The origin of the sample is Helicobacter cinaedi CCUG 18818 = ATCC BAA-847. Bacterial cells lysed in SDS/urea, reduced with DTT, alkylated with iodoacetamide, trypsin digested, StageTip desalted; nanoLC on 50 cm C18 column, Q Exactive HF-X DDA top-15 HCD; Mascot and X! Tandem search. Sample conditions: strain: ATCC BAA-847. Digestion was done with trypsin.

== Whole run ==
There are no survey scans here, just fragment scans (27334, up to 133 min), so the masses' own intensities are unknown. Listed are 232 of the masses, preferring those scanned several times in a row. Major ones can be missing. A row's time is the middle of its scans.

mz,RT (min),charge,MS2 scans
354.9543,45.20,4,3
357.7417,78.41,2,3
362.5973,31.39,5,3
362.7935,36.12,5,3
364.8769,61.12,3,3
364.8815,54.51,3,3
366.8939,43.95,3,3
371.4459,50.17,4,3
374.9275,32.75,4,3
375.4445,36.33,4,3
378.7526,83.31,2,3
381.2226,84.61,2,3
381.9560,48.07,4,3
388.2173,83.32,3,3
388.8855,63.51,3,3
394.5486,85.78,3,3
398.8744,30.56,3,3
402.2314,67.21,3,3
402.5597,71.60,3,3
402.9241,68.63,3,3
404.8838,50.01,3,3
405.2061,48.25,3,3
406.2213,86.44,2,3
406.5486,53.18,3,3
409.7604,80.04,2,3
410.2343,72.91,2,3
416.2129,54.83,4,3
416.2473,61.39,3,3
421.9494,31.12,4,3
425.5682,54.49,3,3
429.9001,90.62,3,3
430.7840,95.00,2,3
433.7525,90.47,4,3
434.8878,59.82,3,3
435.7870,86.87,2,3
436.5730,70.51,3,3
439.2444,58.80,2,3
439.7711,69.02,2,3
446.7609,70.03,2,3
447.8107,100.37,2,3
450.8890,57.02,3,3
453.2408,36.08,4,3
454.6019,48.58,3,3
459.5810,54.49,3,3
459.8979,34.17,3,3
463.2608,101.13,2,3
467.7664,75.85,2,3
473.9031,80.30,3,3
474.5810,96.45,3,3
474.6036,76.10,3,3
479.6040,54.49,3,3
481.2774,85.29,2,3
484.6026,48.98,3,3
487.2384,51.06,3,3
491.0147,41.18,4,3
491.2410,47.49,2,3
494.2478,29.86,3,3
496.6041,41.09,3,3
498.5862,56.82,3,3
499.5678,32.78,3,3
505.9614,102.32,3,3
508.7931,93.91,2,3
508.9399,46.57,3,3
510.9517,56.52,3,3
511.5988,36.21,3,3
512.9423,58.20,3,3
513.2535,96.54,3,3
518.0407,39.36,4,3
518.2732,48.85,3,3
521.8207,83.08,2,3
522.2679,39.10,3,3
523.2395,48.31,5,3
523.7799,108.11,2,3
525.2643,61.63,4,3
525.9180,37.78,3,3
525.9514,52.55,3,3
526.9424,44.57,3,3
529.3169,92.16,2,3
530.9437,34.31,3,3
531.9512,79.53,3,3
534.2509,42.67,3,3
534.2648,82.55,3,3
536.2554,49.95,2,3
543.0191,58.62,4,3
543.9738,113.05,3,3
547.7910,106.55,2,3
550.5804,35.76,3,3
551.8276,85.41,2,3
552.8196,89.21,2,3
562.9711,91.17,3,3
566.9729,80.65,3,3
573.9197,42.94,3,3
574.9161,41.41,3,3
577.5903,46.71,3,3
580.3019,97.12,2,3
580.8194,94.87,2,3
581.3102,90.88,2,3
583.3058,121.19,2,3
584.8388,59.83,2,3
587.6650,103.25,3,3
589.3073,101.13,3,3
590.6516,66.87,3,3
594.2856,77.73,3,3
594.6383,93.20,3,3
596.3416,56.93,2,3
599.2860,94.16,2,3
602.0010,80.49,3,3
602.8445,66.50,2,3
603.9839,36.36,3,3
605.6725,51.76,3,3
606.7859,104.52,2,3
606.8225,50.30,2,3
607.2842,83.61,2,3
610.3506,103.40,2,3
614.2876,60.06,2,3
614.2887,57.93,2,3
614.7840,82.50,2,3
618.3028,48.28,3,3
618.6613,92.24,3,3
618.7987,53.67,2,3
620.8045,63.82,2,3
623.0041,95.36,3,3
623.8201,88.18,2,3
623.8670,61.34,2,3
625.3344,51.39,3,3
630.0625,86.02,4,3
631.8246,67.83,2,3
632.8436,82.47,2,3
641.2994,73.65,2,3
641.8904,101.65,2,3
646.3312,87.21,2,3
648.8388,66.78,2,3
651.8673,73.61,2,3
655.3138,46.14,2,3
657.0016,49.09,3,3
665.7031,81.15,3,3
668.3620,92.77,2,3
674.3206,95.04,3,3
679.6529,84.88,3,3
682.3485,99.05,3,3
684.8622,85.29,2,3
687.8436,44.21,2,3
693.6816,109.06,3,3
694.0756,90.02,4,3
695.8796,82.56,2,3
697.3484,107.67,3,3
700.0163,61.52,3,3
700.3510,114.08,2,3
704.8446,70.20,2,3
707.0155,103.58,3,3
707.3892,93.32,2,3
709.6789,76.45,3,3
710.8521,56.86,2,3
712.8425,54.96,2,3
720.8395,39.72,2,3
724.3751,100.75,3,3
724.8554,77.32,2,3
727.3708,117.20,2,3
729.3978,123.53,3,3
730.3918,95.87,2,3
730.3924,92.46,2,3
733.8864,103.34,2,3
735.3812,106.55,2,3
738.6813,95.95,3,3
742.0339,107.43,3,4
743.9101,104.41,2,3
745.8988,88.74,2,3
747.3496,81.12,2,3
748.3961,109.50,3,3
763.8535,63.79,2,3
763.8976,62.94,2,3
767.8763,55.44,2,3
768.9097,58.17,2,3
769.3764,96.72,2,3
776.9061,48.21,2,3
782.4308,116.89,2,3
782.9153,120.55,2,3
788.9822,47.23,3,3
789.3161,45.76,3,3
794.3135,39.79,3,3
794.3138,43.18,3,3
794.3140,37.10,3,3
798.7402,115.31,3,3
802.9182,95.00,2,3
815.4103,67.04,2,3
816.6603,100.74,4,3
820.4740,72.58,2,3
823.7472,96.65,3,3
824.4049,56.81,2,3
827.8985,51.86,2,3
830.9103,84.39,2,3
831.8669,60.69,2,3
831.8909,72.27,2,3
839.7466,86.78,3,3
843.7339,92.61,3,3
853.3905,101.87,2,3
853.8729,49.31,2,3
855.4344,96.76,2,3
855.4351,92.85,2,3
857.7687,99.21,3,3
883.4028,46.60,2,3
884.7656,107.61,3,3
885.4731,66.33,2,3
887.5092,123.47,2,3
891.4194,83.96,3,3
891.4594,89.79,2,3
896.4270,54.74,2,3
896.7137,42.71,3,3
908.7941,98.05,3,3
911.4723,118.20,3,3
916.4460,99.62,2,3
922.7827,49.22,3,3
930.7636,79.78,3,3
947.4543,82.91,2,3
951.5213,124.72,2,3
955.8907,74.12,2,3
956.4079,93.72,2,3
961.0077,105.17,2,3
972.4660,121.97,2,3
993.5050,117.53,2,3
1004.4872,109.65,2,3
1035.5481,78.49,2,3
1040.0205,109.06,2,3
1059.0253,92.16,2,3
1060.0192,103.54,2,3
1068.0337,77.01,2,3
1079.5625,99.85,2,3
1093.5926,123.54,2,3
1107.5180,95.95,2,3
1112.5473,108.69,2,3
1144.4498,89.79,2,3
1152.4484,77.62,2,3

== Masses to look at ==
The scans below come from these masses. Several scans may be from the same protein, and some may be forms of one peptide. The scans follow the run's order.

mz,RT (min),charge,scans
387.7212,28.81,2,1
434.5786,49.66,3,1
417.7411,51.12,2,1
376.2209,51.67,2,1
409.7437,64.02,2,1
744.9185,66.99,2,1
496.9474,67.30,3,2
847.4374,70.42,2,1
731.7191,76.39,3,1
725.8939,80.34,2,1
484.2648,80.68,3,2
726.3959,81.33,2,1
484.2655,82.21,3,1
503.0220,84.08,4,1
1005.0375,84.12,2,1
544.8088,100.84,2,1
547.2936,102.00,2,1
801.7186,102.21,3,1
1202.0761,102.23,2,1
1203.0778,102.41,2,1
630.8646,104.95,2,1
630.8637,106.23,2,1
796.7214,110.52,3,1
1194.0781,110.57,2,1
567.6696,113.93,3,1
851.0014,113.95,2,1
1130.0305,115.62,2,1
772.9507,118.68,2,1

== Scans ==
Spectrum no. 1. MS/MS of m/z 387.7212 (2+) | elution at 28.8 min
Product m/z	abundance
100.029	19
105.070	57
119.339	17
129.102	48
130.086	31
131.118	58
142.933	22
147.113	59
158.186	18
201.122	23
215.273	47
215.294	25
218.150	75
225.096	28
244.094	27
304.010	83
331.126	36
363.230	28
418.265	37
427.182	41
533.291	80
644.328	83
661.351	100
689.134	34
ID: IQDSLAK 98%
From: ATP synthase subunit delta (atpH, A0AAI8MMW3)
Peak assignments: {"y1-H2O": 129.102, "y1-NH3": 130.086, "y1": 147.113, "y2-NH3": 201.122, "y2": 218.150, "int(QD)": 244.094, "int(QDS)": 331.126, "y4": 418.265, "b4-NH3": 427.182, "y5": 533.291, "y6-NH3": 644.328, "y6": 661.351}

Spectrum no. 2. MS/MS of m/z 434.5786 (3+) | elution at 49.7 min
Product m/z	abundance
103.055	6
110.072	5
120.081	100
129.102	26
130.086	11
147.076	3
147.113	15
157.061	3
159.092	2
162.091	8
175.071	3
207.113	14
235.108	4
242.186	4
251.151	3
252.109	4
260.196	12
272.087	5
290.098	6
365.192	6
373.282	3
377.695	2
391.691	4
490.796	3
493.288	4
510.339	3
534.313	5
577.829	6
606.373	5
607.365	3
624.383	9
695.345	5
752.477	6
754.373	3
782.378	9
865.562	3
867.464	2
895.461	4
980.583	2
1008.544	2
ID: FSSDLKNHILK 99%
From: ATP synthase subunit delta (atpH, A0AAI8MMW3)
Peak assignments: {"immonium H": 110.072, "immonium F": 120.081, "y1-H2O": 129.102, "y1-NH3": 130.086, "int(SS-CO)": 147.076, "y1": 147.113, "int(SS-H2O)": 157.061, "int(SS)": 175.071, "a2": 207.113, "b2": 235.108, "y2-H2O": 242.186, "int(HI)": 251.151, "int(NH)": 252.109, "y2": 260.196, "int(SSD-H2O)": 272.087, "int(SSD)": 290.098, "int(NHI)": 365.192, "y3": 373.282, "y8^2": 490.796, "int(LKNH)": 493.288, "y4": 510.339, "y9^2": 534.313, "y10^2": 577.829, "y5": 624.383, "y6": 752.477, "y7": 865.562, "y8": 980.583}

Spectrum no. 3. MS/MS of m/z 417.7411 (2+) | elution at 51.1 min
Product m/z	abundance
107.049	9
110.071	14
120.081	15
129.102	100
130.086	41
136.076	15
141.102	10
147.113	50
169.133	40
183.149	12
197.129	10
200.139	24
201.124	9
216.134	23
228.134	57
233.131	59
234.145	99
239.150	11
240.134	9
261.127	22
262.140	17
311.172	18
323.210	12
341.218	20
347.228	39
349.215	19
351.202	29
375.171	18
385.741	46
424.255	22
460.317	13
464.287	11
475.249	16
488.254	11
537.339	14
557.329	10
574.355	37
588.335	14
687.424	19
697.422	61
ID: M[Oxidation]LNIISK 99%
From: ATP synthase subunit delta (atpH, A0AAI8MMW3)
Peak assignments: {"y1-H2O": 129.102, "y1-NH3": 130.086, "y1": 147.113, "b2-CH4SO": 197.129, "y2-H2O": 216.134, "a2": 233.131, "y2": 234.145, "b2": 261.127, "b3-CH4SO": 311.172, "int(LNI)": 341.218, "y3": 347.228, "b3": 375.171, "precursor-CH4SO^2": 385.741, "b4-CH4SO": 424.255, "y4": 460.317, "b4": 488.254, "b5-CH4SO": 537.339, "y5-NH3": 557.329, "y5": 574.355}

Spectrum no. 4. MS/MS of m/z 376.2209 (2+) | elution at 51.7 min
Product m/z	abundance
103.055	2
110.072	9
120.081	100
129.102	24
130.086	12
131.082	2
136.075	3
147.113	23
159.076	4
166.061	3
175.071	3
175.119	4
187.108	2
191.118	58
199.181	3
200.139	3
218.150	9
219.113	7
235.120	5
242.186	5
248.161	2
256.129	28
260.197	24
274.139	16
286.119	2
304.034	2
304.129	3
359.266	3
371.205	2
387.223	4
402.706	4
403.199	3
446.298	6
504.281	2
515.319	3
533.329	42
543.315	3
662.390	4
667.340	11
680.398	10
ID: AFSSVLK 99%
From: ATP synthase subunit delta (atpH, A0AAI8MMW3)
Peak assignments: {"immonium F": 120.081, "y1-H2O": 129.102, "y1-NH3": 130.086, "y1": 147.113, "int(SS)": 175.071, "int(SV)": 187.108, "a2": 191.118, "b2": 219.113, "y2-H2O": 242.186, "int(SSV-H2O)": 256.129, "y2": 260.197, "int(SSV)": 274.139, "y3": 359.266, "int(SSVL)": 387.223, "y4": 446.298, "y5-H2O": 515.319, "y5": 533.329, "y6-H2O": 662.390, "y6": 680.398}

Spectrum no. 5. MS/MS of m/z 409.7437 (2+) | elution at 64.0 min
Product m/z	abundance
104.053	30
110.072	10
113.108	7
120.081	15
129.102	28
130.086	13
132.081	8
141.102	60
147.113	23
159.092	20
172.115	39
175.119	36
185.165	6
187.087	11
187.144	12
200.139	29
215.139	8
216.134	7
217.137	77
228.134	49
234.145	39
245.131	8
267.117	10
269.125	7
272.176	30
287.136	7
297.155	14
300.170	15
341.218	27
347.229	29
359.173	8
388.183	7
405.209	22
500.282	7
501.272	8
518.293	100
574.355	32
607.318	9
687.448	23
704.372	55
Against scan 3, this peptide measures about 15.99 Da lighter. The peaks in common include scan 3's y1, y2, y3 and y5. Shifted by that mass: scan 3's b2 to 245.131, b3 to 359.173.
ID: MLNIISK 99%
From: ATP synthase subunit delta (atpH, A0AAI8MMW3)
Peak assignments: {"immonium M": 104.053, "y1-H2O": 129.102, "y1-NH3": 130.086, "y1": 147.113, "y2-H2O": 216.134, "a2": 217.137, "y2": 234.145, "b2": 245.131, "int(LNI)": 341.218, "y3": 347.229, "b3": 359.173, "y5": 574.355}

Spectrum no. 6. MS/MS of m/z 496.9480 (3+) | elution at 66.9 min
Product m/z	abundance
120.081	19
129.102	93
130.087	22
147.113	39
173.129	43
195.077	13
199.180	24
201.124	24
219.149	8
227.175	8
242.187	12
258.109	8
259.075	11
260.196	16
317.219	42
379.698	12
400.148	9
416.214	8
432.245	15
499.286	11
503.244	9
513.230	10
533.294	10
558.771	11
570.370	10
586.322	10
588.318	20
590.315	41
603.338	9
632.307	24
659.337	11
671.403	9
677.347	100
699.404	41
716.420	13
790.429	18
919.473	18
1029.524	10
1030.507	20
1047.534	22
ID: LSIKQELSGTDGIK 99%
From: ATP synthase subunit delta (atpH, A0AAI8MMW3)
Peak assignments: {"y1-H2O": 129.102, "y1-NH3": 130.087, "y1": 147.113, "a2": 173.129, "b2": 201.124, "y2-H2O": 242.187, "int(QE)": 258.109, "y2": 260.196, "y3": 317.219, "y4": 432.245, "int(IKQE)": 499.286, "y5": 533.294, "y11^2": 588.318, "y6": 590.315, "y7-H2O": 659.337, "y7": 677.347, "b6": 699.404, "y8": 790.429, "y9": 919.473, "y10-H2O": 1029.524, "y10-NH3": 1030.507, "y10": 1047.534}

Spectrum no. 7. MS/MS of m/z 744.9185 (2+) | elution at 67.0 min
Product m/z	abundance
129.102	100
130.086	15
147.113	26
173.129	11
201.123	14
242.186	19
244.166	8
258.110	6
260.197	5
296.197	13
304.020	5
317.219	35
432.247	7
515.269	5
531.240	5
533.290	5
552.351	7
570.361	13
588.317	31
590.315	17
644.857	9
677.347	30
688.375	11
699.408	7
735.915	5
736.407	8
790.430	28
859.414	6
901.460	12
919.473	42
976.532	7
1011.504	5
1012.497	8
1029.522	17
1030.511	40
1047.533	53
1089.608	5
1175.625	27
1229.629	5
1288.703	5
Same neutral mass as scan 6, in a different charge state and at about the same time. Shared peaks include scan 6's y4, y5, y6, y7, y8, y9, y10 and y11^2.
ID: LSIKQELSGTDGIK 99%
From: ATP synthase subunit delta (atpH, A0AAI8MMW3)
Peak assignments: {"y1-H2O": 129.102, "y1-NH3": 130.086, "y1": 147.113, "a2": 173.129, "b2": 201.123, "y2-H2O": 242.186, "int(QE)": 258.110, "y2": 260.197, "b3-H2O": 296.197, "y3": 317.219, "y4": 432.247, "y10-H2O^2": 515.269, "y5": 533.290, "b5-H2O": 552.351, "b5": 570.361, "y11^2": 588.317, "y6": 590.315, "y12^2": 644.857, "y7": 677.347, "y13^2": 688.375, "b6": 699.408, "precursor-H2O^2": 735.915, "precursor-NH3^2": 736.407, "y8": 790.430, "y9-H2O": 901.460, "y9": 919.473, "y10-H2O": 1029.522, "y10-NH3": 1030.511, "y10": 1047.533, "y11": 1175.625, "b12": 1229.629, "y12": 1288.703}

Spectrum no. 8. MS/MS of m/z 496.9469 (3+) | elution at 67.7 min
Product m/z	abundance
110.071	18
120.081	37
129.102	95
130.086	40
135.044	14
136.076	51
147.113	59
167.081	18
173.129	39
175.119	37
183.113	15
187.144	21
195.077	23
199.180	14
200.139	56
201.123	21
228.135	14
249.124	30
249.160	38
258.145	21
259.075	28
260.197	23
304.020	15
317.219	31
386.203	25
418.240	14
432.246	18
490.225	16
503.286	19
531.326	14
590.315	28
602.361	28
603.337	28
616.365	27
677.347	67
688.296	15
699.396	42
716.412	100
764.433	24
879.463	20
Same precursor as scan 6. The peaks in common include scan 6's b2, y1, y2, y3, y4, y6 and y7.
ID: LSIKQELSGTDGIK 99%
From: ATP synthase subunit delta (atpH, A0AAI8MMW3)
Peak assignments: {"y1-H2O": 129.102, "y1-NH3": 130.086, "y1": 147.113, "a2": 173.129, "b2-H2O": 183.113, "b2": 201.123, "y5-H2O^2": 258.145, "y2": 260.197, "y3": 317.219, "int(KQE)": 386.203, "y4": 432.246, "y6": 590.315, "y7": 677.347}

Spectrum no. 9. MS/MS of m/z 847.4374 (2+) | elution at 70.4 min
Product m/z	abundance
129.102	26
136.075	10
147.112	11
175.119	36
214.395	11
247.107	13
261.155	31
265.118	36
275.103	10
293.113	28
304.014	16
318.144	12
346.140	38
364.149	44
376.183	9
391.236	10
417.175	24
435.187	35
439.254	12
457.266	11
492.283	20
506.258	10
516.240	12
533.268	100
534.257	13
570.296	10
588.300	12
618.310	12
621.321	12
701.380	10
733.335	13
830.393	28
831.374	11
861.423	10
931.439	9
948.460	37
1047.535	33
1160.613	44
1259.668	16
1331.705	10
ID: EYAAVLVSKDELDNK 99%
From: ATP synthase subunit delta (atpH, A0AAI8MMW3)
Peak assignments: {"y1-H2O": 129.102, "immonium Y": 136.075, "y1": 147.112, "y2": 261.155, "a2": 265.118, "b2-H2O": 275.103, "b2": 293.113, "b3-H2O": 346.140, "b3": 364.149, "y3": 376.183, "b4-H2O": 417.175, "b4": 435.187, "a5": 506.258, "b5-H2O": 516.240, "b5": 534.257, "y5": 618.310, "y13^2": 701.380, "y6": 733.335, "y7": 861.423, "y8-NH3": 931.439, "y8": 948.460, "y9": 1047.535, "y10": 1160.613, "y11": 1259.668}

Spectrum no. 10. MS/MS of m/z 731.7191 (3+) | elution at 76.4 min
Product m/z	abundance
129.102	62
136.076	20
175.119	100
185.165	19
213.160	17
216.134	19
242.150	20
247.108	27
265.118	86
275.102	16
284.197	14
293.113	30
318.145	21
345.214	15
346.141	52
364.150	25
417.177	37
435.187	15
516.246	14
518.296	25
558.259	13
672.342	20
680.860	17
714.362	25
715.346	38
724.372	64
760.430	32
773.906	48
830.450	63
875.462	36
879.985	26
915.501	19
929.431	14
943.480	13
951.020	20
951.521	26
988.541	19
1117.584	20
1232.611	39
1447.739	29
Compared with scan 9, the neutral mass is about 499.28 Da heavier. Shared peaks include that scan's b2, b3 and b4. Shifted by that mass: scan 9's y2 to 760.430 (y6 here), y3 to 875.462 (y7 here), y5 to 1117.584 (y9 here), y6 to 1232.611 (y10 here), y8 to 1447.739 (y12 here).
ID: EYAAVLVSKDELDNKTLER 99%
From: ATP synthase subunit delta (atpH, A0AAI8MMW3)
Peak assignments: {"immonium Y": 136.076, "y1": 175.119, "int(VL-CO)": 185.165, "int(VL)": 213.160, "int(SK)": 216.134, "int(AAV)": 242.150, "a2": 265.118, "b2-H2O": 275.102, "int(AVL)": 284.197, "b2": 293.113, "b3-H2O": 346.141, "b3": 364.150, "b4-H2O": 417.177, "b4": 435.187, "b5-H2O": 516.246, "y4": 518.296, "y11-NH3^2": 672.342, "y11^2": 680.860, "y12^2": 724.372, "y6": 760.430, "y13^2": 773.906, "y14^2": 830.450, "y7": 875.462, "y15^2": 879.985, "y16^2": 915.501, "y17^2": 951.020, "y17^2+i": 951.521, "y8": 988.541, "y9": 1117.584, "y10": 1232.611, "y12": 1447.739}

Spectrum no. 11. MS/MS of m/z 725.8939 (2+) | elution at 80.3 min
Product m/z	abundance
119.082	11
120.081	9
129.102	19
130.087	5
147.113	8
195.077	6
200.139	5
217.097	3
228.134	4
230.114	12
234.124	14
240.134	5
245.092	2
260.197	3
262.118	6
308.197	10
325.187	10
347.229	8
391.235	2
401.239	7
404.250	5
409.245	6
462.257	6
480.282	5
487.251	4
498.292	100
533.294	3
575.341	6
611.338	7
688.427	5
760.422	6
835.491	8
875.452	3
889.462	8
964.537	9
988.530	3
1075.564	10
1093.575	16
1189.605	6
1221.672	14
ID: TQKEEFLLDSLK 99%
From: ATP synthase subunit delta (atpH, A0AAI8MMW3)
Peak assignments: {"immonium F": 120.081, "y1-H2O": 129.102, "y1-NH3": 130.087, "y1": 147.113, "b2": 230.114, "y2": 260.197, "y3": 347.229, "y7-H2O^2": 409.245, "y4": 462.257, "b4": 487.251, "y5": 575.341, "y10^2": 611.338, "y6": 688.427, "y7": 835.491, "y8": 964.537, "y9-H2O": 1075.564, "y9": 1093.575, "y10": 1221.672}

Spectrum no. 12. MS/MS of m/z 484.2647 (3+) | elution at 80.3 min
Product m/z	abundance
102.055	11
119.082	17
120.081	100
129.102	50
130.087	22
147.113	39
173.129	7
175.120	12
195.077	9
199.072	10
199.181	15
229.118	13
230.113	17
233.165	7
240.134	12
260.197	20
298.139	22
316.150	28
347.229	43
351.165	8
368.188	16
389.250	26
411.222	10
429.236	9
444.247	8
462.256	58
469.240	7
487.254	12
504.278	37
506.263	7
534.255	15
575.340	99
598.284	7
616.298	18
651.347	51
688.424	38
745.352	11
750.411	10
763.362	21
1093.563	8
The same neutral mass as scan 11, in a different charge state and at about the same time. Recurring here: that scan's b2, b4, y1, y2, y3, y4, y5 and y6.
ID: TQKEEFLLDSLK 99%
From: ATP synthase subunit delta (atpH, A0AAI8MMW3)
Peak assignments: {"immonium E": 102.055, "immonium F": 120.081, "y1-H2O": 129.102, "y1-NH3": 130.087, "y1": 147.113, "int(LD)": 229.118, "b2": 230.113, "y2": 260.197, "y3": 347.229, "int(LLDS)": 429.236, "y4-H2O": 444.247, "y4": 462.256, "b4-H2O": 469.240, "b4": 487.254, "int(KEEF)": 534.255, "y5": 575.340, "b5-H2O": 598.284, "b5": 616.298, "y6": 688.424, "b6-H2O": 745.352, "b6": 763.362}
Another precursor seems to contribute: ESVFDTLR/2 at m/z 483.75, with y1 175.120, b3 316.150, y3 389.250, y4 504.278, y5 651.347, y6 750.411

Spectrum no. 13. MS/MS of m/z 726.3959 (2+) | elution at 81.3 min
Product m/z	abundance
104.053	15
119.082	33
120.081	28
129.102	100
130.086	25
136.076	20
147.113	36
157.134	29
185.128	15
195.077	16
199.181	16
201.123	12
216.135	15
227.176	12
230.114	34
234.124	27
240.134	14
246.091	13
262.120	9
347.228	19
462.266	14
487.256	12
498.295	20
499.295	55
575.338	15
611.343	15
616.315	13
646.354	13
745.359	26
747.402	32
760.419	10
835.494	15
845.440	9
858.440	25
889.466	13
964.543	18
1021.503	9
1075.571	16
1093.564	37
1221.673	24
ID: TQKEEFLLDSLK with an M+1 precursor 99%
From: ATP synthase subunit delta (atpH, A0AAI8MMW3)
Peak assignments: {"immonium F": 120.081, "y1-H2O": 129.102, "y1-NH3": 130.086, "y1": 147.113, "b2": 230.114, "y3": 347.228, "b4": 487.256, "y5": 575.338, "y10^2": 611.343, "b6-H2O": 745.359, "y7": 835.494, "b7-H2O": 858.440, "y8": 964.543, "y9-H2O": 1075.571, "y9": 1093.564, "y10": 1221.673}

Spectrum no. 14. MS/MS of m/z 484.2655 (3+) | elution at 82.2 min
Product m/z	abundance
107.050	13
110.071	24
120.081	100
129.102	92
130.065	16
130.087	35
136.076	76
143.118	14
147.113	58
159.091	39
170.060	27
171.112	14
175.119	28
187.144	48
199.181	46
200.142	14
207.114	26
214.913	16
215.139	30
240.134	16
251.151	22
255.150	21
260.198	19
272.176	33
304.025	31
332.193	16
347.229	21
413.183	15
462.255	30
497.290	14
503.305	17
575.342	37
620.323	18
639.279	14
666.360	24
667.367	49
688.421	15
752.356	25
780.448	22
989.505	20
Same neutral mass as scan 11, in a different charge state, but 2 min later. Shared peaks include that scan's y1, y2, y3, y4, y5 and y6.
ID: TQKEEFLLDSLK 99%
From: ATP synthase subunit delta (atpH, A0AAI8MMW3)
Peak assignments: {"immonium F": 120.081, "y1-H2O": 129.102, "y1-NH3": 130.087, "y1": 147.113, "y2": 260.198, "y3": 347.229, "y4": 462.255, "y5": 575.342, "y11-H2O^2": 666.360, "y6": 688.421}

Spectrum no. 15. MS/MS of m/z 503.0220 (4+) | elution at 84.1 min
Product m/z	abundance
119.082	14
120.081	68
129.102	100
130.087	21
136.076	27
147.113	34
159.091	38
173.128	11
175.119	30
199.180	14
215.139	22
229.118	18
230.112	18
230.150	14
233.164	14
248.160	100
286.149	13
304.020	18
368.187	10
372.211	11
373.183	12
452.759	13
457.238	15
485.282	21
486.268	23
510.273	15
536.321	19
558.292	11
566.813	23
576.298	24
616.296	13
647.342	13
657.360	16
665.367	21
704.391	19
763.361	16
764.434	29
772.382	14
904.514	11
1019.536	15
ID: TQKEEFLLDSLKNVDTK with an M+1 precursor 99%
From: ATP synthase subunit delta (atpH, A0AAI8MMW3)
Peak assignments: {"immonium F": 120.081, "y1-H2O": 129.102, "y1-NH3": 130.087, "y1": 147.113, "int(LD)": 229.118, "b2": 230.112, "y2-H2O": 230.150, "y2": 248.160, "b6-H2O^2": 373.183, "y8^2": 452.759, "int(KNVD)": 457.238, "b8-H2O^2": 486.268, "y9^2": 510.273, "y5-H2O": 558.292, "y10^2": 566.813, "y5": 576.298, "b5": 616.296, "y6": 704.391, "b6": 763.361, "y8": 904.514, "y9": 1019.536}

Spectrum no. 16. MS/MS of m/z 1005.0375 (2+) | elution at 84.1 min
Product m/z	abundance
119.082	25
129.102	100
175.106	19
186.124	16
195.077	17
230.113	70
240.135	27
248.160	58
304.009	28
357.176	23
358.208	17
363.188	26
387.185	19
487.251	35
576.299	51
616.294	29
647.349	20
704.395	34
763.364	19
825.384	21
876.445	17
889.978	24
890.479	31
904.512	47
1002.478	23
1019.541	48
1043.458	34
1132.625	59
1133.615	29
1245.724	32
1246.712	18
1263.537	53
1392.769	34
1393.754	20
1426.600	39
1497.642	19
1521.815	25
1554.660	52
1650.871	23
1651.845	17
ID: TQKEEFLLDSLKNVDTK with an M+1 precursor 99%
From: ATP synthase subunit delta (atpH, A0AAI8MMW3)
Peak assignments: {"y1-H2O": 129.102, "b2": 230.113, "y2": 248.160, "b3": 358.208, "y3": 363.188, "int(KEE)": 387.185, "b4": 487.251, "y5": 576.299, "b5": 616.294, "y6": 704.395, "b6": 763.364, "b7": 876.445, "y15^2": 889.978, "y15^2+i": 890.479, "y8": 904.512, "y9": 1019.541, "y10": 1132.625, "y12": 1392.769, "y13": 1521.815, "y14": 1650.871}

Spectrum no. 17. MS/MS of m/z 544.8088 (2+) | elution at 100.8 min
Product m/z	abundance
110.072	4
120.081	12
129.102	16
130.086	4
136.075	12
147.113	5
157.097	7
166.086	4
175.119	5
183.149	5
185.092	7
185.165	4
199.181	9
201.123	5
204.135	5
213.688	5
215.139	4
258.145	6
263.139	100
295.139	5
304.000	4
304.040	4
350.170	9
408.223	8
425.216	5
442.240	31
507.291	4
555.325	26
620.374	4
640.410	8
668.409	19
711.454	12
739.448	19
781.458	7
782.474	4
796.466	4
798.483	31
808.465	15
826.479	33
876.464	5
ID: RVADIIASPF 99%
From: ATP synthase subunit delta (atpH, A0AAI8MMW3)
Peak assignments: {"immonium F": 120.081, "int(SP-CO)": 157.097, "y1": 166.086, "int(SP)": 185.092, "y2": 263.139, "y3": 350.170, "b4-NH3": 425.216, "b4": 442.240, "b5": 555.325, "a6": 640.410, "b6": 668.409, "a7": 711.454, "b7": 739.448, "a8": 798.483, "b8-H2O": 808.465, "b8": 826.479}

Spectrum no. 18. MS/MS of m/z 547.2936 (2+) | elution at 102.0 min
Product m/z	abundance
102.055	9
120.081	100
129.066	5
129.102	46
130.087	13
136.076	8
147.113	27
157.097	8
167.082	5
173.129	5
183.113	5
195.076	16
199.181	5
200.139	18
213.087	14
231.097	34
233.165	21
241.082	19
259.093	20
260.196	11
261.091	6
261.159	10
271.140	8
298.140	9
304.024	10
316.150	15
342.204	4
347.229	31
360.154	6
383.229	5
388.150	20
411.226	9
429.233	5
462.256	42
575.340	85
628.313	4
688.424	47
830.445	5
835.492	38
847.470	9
Relative to scan 12, this peptide measures about 357.20 Da lighter. Shared peaks include scan 12's y1, y2, y3, y4, y5 and y6. Moved by the same mass: scan 12's b5 to 259.093 (b2 here).
ID: EEFLLDSLK 99%
From: ATP synthase subunit delta (atpH, A0AAI8MMW3)
Peak assignments: {"a1": 102.055, "immonium F": 120.081, "y1-H2O": 129.102, "y1-NH3": 130.087, "y1": 147.113, "a2": 231.097, "int(FL-CO)": 233.165, "b2-H2O": 241.082, "b2": 259.093, "y2": 260.196, "int(FL)": 261.159, "int(LDS-H2O)": 298.140, "int(LDS)": 316.150, "int(LLD)": 342.204, "y3": 347.229, "b3-H2O": 388.150, "int(LLDS)": 429.233, "y4": 462.256, "y5": 575.340, "y6": 688.424, "y7": 835.492}

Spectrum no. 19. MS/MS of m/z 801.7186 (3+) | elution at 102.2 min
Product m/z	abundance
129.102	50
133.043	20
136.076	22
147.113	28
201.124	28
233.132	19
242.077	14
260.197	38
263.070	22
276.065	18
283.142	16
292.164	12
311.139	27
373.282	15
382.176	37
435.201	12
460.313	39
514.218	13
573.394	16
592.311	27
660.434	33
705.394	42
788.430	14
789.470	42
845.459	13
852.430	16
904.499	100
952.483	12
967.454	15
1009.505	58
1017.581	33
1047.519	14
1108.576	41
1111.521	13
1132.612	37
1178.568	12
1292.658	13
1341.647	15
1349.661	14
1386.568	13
ID: KYTQALM[Oxidation]DSGC[Carbamidomethyl]DLDESLSILK 99%
From: ATP synthase subunit delta (atpH, A0AAI8MMW3)
Peak assignments: {"y1-H2O": 129.102, "immonium C(cam)": 133.043, "immonium Y": 136.076, "y1": 147.113, "int(SL)": 201.124, "y2": 260.197, "int(M[Oxidation]D)": 263.070, "int(C[Carbamidomethyl]D)": 276.065, "b2": 292.164, "y3": 373.282, "y4": 460.313, "y5": 573.394, "b5": 592.311, "y6": 660.434, "b6": 705.394, "b7-CH4SO": 788.430, "y7": 789.470, "b7": 852.430, "y8": 904.499, "b8": 967.454, "y9": 1017.581, "b10": 1111.521, "y10": 1132.612, "y12": 1349.661, "b12": 1386.568}

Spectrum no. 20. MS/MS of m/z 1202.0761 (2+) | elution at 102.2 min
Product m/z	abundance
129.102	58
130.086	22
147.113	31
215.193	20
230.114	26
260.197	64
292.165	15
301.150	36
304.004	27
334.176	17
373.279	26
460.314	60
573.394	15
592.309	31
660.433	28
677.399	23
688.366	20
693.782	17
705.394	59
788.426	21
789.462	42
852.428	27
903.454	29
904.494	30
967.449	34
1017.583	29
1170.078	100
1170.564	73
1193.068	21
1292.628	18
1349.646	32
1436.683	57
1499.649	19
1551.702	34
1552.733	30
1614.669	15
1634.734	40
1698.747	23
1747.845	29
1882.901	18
Same neutral mass as scan 19, in a different charge state and at about the same time. Shared peaks include that scan's y3, y4, y5, y6, y7, y8, y9 and y12.
ID: KYTQALM[Oxidation]DSGC[Carbamidomethyl]DLDESLSILK 99%
From: ATP synthase subunit delta (atpH, A0AAI8MMW3)
Peak assignments: {"y1-H2O": 129.102, "y1-NH3": 130.086, "y1": 147.113, "int(TQ)": 230.114, "y2": 260.197, "b2": 292.165, "int(TQA)": 301.150, "y3": 373.279, "y4": 460.314, "y5": 573.394, "b5": 592.309, "y6": 660.433, "a6": 677.399, "b6-NH3": 688.366, "b12^2": 693.782, "b6": 705.394, "b7-CH4SO": 788.426, "y7": 789.462, "b7": 852.428, "b8-CH4SO": 903.454, "y8": 904.494, "b8": 967.449, "y9": 1017.583, "precursor-H2O^2": 1193.068, "y11": 1292.628, "y12": 1349.646, "y13": 1436.683, "b13": 1499.649, "y14": 1551.702, "b14": 1614.669, "y15": 1698.747, "y16-CH4SO": 1747.845, "y17": 1882.901}

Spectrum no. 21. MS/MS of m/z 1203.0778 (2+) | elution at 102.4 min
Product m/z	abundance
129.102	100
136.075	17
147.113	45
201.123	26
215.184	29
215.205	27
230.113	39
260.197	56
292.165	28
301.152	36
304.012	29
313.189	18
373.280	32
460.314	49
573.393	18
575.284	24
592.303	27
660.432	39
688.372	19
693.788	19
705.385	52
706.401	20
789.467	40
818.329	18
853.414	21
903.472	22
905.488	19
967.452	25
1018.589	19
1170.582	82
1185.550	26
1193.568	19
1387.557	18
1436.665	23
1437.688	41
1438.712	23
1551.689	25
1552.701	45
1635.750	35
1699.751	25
ID: KYTQALM[Oxidation]DSGC[Carbamidomethyl]DLDESLSILK with an M+2 precursor 99%
From: ATP synthase subunit delta (atpH, A0AAI8MMW3)
Peak assignments: {"y1-H2O": 129.102, "immonium Y": 136.075, "y1": 147.113, "int(SL)": 201.123, "int(TQ)": 230.113, "y2": 260.197, "b2": 292.165, "int(TQA)": 301.152, "int(QAL)": 313.189, "y3": 373.280, "y4": 460.314, "y5": 573.393, "b5-NH3": 575.284, "b5": 592.303, "y6": 660.432, "b6-NH3": 688.372, "b12^2": 693.788, "b6": 705.385, "y7": 789.467, "b8": 967.452, "precursor-NH3^2": 1193.568, "y13": 1436.665}

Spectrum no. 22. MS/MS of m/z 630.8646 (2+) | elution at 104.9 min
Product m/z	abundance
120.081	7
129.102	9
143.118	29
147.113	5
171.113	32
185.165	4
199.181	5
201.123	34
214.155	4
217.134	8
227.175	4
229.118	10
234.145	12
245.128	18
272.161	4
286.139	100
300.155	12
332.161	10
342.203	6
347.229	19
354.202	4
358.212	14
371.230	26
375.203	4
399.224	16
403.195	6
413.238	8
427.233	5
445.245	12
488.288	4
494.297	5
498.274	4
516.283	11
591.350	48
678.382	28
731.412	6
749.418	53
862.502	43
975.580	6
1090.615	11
ID: VADIIASPFLSK 99%
From: ATP synthase subunit delta (atpH, A0AAI8MMW3)
Peak assignments: {"immonium F": 120.081, "y1-H2O": 129.102, "a2": 143.118, "y1": 147.113, "b2": 171.113, "int(II-CO)": 199.181, "int(LS)": 201.123, "int(PF-CO)": 217.134, "int(II)": 227.175, "int(DI)": 229.118, "y2": 234.145, "int(PF)": 245.128, "int(IAS)": 272.161, "b3": 286.139, "int(ADI)": 300.155, "int(SPF)": 332.161, "int(DII)": 342.203, "y3": 347.229, "int(PFL)": 358.212, "a4": 371.230, "b4": 399.224, "int(ASPF)": 403.195, "int(ADII)": 413.238, "int(SPFL)": 445.245, "y4": 494.297, "y5": 591.350, "y6": 678.382, "y7-H2O": 731.412, "y7": 749.418, "y8": 862.502, "y9": 975.580, "y10": 1090.615}

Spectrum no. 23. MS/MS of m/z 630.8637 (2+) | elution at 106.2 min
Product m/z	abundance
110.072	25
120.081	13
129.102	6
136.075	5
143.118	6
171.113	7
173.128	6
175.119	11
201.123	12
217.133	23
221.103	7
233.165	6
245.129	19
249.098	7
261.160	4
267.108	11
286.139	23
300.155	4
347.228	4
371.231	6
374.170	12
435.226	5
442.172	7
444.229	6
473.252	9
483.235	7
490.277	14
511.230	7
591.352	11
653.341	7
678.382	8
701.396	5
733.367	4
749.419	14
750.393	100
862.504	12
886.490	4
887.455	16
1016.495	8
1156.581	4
Same precursor as scan 22. Recurring here: that scan's b2, b3, y3, y5, y6, y7 and y8.
ID: VADIIASPFLSK 99%
From: ATP synthase subunit delta (atpH, A0AAI8MMW3)
Peak assignments: {"immonium F": 120.081, "y1-H2O": 129.102, "a2": 143.118, "b2": 171.113, "b3": 286.139, "int(ADI)": 300.155, "y3": 347.228, "y5": 591.352, "y6": 678.382, "y7": 749.419, "y8": 862.504}

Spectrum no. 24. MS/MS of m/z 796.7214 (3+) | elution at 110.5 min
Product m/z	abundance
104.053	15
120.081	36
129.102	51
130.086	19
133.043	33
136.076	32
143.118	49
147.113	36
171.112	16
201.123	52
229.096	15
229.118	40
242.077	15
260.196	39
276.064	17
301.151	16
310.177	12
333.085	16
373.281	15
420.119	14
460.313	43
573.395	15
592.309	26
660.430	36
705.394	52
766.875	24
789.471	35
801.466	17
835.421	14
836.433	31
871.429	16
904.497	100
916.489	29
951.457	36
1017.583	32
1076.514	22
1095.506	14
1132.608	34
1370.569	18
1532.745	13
ID: KYTQALMDSGC[Carbamidomethyl]DLDESLSILK with an M+1 precursor 99%
From: ATP synthase subunit delta (atpH, A0AAI8MMW3)
Peak assignments: {"immonium M": 104.053, "y1-H2O": 129.102, "y1-NH3": 130.086, "immonium C(cam)": 133.043, "immonium Y": 136.076, "y1": 147.113, "int(SL)": 201.123, "int(DL)": 229.118, "y2": 260.196, "int(C[Carbamidomethyl]D)": 276.064, "int(TQA)": 301.151, "int(GC[Carbamidomethyl]D)": 333.085, "y3": 373.281, "int(DSGC[Carbamidomethyl])": 420.119, "y4": 460.313, "y5": 573.395, "b5": 592.309, "y6": 660.430, "b6": 705.394, "y7": 789.471, "b7": 836.433, "y8": 904.497, "b8": 951.457, "y9": 1017.583, "b10": 1095.506, "y10": 1132.608, "b12": 1370.569}

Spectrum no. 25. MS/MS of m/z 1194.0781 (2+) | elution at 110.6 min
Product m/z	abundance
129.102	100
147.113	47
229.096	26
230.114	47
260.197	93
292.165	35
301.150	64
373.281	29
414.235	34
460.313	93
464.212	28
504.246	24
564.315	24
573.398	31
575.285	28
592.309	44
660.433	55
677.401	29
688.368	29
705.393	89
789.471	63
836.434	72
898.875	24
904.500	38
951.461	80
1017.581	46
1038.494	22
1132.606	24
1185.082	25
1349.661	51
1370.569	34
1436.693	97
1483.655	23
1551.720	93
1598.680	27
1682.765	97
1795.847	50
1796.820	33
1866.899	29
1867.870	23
Compared with scan 19, the neutral mass is about 15.99 Da lighter. Recurring here: that scan's y4, y5, y6, y7, y8, y9, y10 and y12. Shifted by that mass: that scan's b7 to 836.434, b8 to 951.461, b12 to 1370.569.
ID: KYTQALMDSGC[Carbamidomethyl]DLDESLSILK 99%
From: ATP synthase subunit delta (atpH, A0AAI8MMW3)
Peak assignments: {"y1-H2O": 129.102, "y1": 147.113, "int(TQ)": 230.114, "y2": 260.197, "b2": 292.165, "int(TQA)": 301.150, "y3": 373.281, "int(TQAL)": 414.235, "y4": 460.313, "int(YTQA)": 464.212, "b4-NH3": 504.246, "a5": 564.315, "y5": 573.398, "b5-NH3": 575.285, "b5": 592.309, "y6": 660.433, "a6": 677.401, "b6-NH3": 688.368, "b6": 705.393, "y7": 789.471, "b7": 836.434, "b16-H2O^2": 898.875, "y8": 904.500, "b8": 951.461, "y9": 1017.581, "b9": 1038.494, "y10": 1132.606, "precursor-H2O^2": 1185.082, "y12": 1349.661, "b12": 1370.569, "y13": 1436.693, "b13": 1483.655, "y14": 1551.720, "b14": 1598.680, "y15": 1682.765, "y16": 1795.847}

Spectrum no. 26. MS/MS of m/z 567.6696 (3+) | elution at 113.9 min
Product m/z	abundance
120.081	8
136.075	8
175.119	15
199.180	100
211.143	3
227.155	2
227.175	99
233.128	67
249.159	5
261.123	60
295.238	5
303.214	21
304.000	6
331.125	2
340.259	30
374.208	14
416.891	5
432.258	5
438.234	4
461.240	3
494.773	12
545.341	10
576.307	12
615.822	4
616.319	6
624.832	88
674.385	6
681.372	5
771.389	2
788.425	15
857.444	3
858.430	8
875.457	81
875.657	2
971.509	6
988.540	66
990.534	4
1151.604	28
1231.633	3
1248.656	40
ID: ILLIPYISNELEKR 99%
From: ATP synthase subunit delta (atpH, A0AAI8MMW3)
Peak assignments: {"immonium Y": 136.075, "y1": 175.119, "a2": 199.180, "int(IP)": 211.143, "b2": 227.175, "int(PY-CO)": 233.128, "int(PY)": 261.123, "y2": 303.214, "int(SNE)": 331.125, "b3": 340.259, "int(IPY)": 374.208, "y3": 432.258, "y7^2": 438.234, "int(PYIS)": 461.240, "y8^2": 494.773, "y4": 545.341, "y9^2": 576.307, "y10-H2O^2": 615.822, "y10-NH3^2": 616.319, "y10^2": 624.832, "y5": 674.385, "y11^2": 681.372, "y6": 788.425, "y7-H2O": 857.444, "y7-NH3": 858.430, "y7": 875.457, "y8-NH3": 971.509, "y8": 988.540, "y9": 1151.604, "y10-NH3": 1231.633, "y10": 1248.656}

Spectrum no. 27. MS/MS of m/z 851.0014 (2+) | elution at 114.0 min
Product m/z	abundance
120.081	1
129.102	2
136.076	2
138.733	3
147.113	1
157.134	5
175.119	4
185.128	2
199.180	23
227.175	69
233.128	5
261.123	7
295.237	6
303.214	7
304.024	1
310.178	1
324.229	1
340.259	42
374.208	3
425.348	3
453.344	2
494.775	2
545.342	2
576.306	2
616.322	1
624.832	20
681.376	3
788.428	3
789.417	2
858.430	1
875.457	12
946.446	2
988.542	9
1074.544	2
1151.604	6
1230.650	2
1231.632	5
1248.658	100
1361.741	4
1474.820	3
Same neutral mass as scan 26, in a different charge state and at about the same time. Recurring here: scan 26's y7, y8, y8^2, y9, y9^2, y10, y10^2 and y11^2.
ID: ILLIPYISNELEKR 99%
From: ATP synthase subunit delta (atpH, A0AAI8MMW3)
Peak assignments: {"immonium Y": 136.076, "y1": 175.119, "a2": 199.180, "b2": 227.175, "int(PY-CO)": 233.128, "int(PY)": 261.123, "y2": 303.214, "int(LIP)": 324.229, "b3": 340.259, "int(IPY)": 374.208, "a4": 425.348, "b4": 453.344, "y8^2": 494.775, "y4": 545.342, "y9^2": 576.306, "y10-NH3^2": 616.322, "y10^2": 624.832, "y11^2": 681.376, "y6": 788.428, "y7-NH3": 858.430, "y7": 875.457, "y8": 988.542, "y9": 1151.604, "y10-H2O": 1230.650, "y10-NH3": 1231.632, "y10": 1248.658, "y11": 1361.741, "y12": 1474.820}

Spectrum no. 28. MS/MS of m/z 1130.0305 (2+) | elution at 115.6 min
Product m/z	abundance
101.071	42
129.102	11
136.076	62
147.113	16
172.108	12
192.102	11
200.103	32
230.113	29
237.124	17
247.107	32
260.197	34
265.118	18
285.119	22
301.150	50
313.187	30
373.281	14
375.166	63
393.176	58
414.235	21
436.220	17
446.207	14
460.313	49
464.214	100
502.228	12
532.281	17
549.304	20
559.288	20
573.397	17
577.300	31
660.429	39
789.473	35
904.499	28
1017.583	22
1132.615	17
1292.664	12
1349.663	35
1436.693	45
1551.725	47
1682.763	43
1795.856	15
Compared with scan 25, the neutral mass is about 128.10 Da lighter. Shared peaks include scan 25's y8, y9, y10, y12, y13, y14, y15 and y16. Shifted by that mass: scan 25's b5 to 464.214 (b4 here), b6 to 577.300 (b5 here).
ID: YTQALMDSGC[Carbamidomethyl]DLDESLSILK 99%
From: ATP synthase subunit delta (atpH, A0AAI8MMW3)
Peak assignments: {"immonium Q": 101.071, "y1-H2O": 129.102, "immonium Y": 136.076, "y1": 147.113, "int(QA-CO)": 172.108, "int(QA)": 200.103, "int(TQ)": 230.113, "a2": 237.124, "b2-H2O": 247.107, "y2": 260.197, "b2": 265.118, "int(TQA)": 301.150, "int(QAL)": 313.187, "y3": 373.281, "b3-H2O": 375.166, "b3": 393.176, "int(TQAL)": 414.235, "a4": 436.220, "b4-H2O": 446.207, "y4": 460.313, "b4": 464.214, "a5": 549.304, "b5-H2O": 559.288, "y5": 573.397, "b5": 577.300, "y6": 660.429, "y7": 789.473, "y8": 904.499, "y9": 1017.583, "y10": 1132.615, "y12": 1349.663, "y13": 1436.693, "y14": 1551.725, "y15": 1682.763, "y16": 1795.856}

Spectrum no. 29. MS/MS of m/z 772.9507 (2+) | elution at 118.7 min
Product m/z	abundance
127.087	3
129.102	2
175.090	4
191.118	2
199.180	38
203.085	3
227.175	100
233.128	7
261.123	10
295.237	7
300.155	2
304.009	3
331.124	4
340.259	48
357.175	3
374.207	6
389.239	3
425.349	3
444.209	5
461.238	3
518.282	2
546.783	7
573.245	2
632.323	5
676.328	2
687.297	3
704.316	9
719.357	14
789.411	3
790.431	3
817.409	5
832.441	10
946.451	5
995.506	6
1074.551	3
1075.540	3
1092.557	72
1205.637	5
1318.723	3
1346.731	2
Against scan 26, the neutral mass is about 156.10 Da lighter. Recurring here: scan 26's b2 and b3. Moved by the same mass: scan 26's y4 to 389.239 (y3 here), y5 to 518.282 (y4 here), y6 to 632.323 (y5 here), y7 to 719.357 (y6 here), y8 to 832.441 (y7 here).
ID: ILLIPYISNELEK 99%
From: ATP synthase subunit delta (atpH, A0AAI8MMW3)
Peak assignments: {"y1-H2O": 129.102, "a2": 199.180, "b2": 227.175, "int(PY-CO)": 233.128, "int(PY)": 261.123, "int(SNE)": 331.124, "b3": 340.259, "int(NEL)": 357.175, "int(IPY)": 374.207, "y3": 389.239, "int(ISNE)": 444.209, "int(PYIS)": 461.238, "y4": 518.282, "y9^2": 546.783, "y5": 632.323, "y6": 719.357, "y7": 832.441, "y8": 995.506, "y9-H2O": 1074.551, "y9-NH3": 1075.540, "y9": 1092.557, "y10": 1205.637, "y11": 1318.723}

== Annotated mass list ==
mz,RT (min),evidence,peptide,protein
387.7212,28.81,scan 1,IQDSLAK,atpH
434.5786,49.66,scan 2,FSSDLKNHILK,atpH
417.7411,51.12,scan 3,M[Oxidation]LNIISK,atpH
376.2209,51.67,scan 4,AFSSVLK,atpH
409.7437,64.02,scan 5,MLNIISK,atpH
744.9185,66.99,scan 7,LSIKQELSGTDGIK,atpH
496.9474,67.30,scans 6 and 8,LSIKQELSGTDGIK,atpH
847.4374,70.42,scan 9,EYAAVLVSKDELDNK,atpH
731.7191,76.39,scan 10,EYAAVLVSKDELDNKTLER,atpH
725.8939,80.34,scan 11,TQKEEFLLDSLK,atpH
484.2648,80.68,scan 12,TQKEEFLLDSLK,atpH
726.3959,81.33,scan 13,TQKEEFLLDSLK with an M+1 precursor,atpH
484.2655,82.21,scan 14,TQKEEFLLDSLK,atpH
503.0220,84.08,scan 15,TQKEEFLLDSLKNVDTK with an M+1 precursor,atpH
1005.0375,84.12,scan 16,TQKEEFLLDSLKNVDTK with an M+1 precursor,atpH
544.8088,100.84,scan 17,RVADIIASPF,atpH
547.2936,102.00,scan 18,EEFLLDSLK,atpH
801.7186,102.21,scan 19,KYTQALM[Oxidation]DSGC[Carbamidomethyl]DLDESLSILK,atpH
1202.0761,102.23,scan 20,KYTQALM[Oxidation]DSGC[Carbamidomethyl]DLDESLSILK,atpH
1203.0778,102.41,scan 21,KYTQALM[Oxidation]DSGC[Carbamidomethyl]DLDESLSILK with an M+2 precursor,atpH
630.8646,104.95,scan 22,VADIIASPFLSK,atpH
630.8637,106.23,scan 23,VADIIASPFLSK,atpH
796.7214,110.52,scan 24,KYTQALMDSGC[Carbamidomethyl]DLDESLSILK with an M+1 precursor,atpH
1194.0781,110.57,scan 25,KYTQALMDSGC[Carbamidomethyl]DLDESLSILK,atpH
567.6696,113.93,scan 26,ILLIPYISNELEKR,atpH
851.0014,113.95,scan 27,ILLIPYISNELEKR,atpH
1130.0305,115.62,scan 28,YTQALMDSGC[Carbamidomethyl]DLDESLSILK,atpH
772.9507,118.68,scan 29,ILLIPYISNELEK,atpH

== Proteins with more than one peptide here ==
- Scans 1, 2, 3, 4, 5, 6, 7, 8, 9, 10, 11, 12, 13, 14, 15, 16, 17, 18, 19, 20, 21, 22, 23, 24, 25, 26, 27, 28 and 29: 16 peptides of ATP synthase subunit delta (atpH, A0AAI8MMW3). These scans cover residues 1-35, 38-67, 81-94, 101-126, 132-145 and 162-172 of its 174 residues.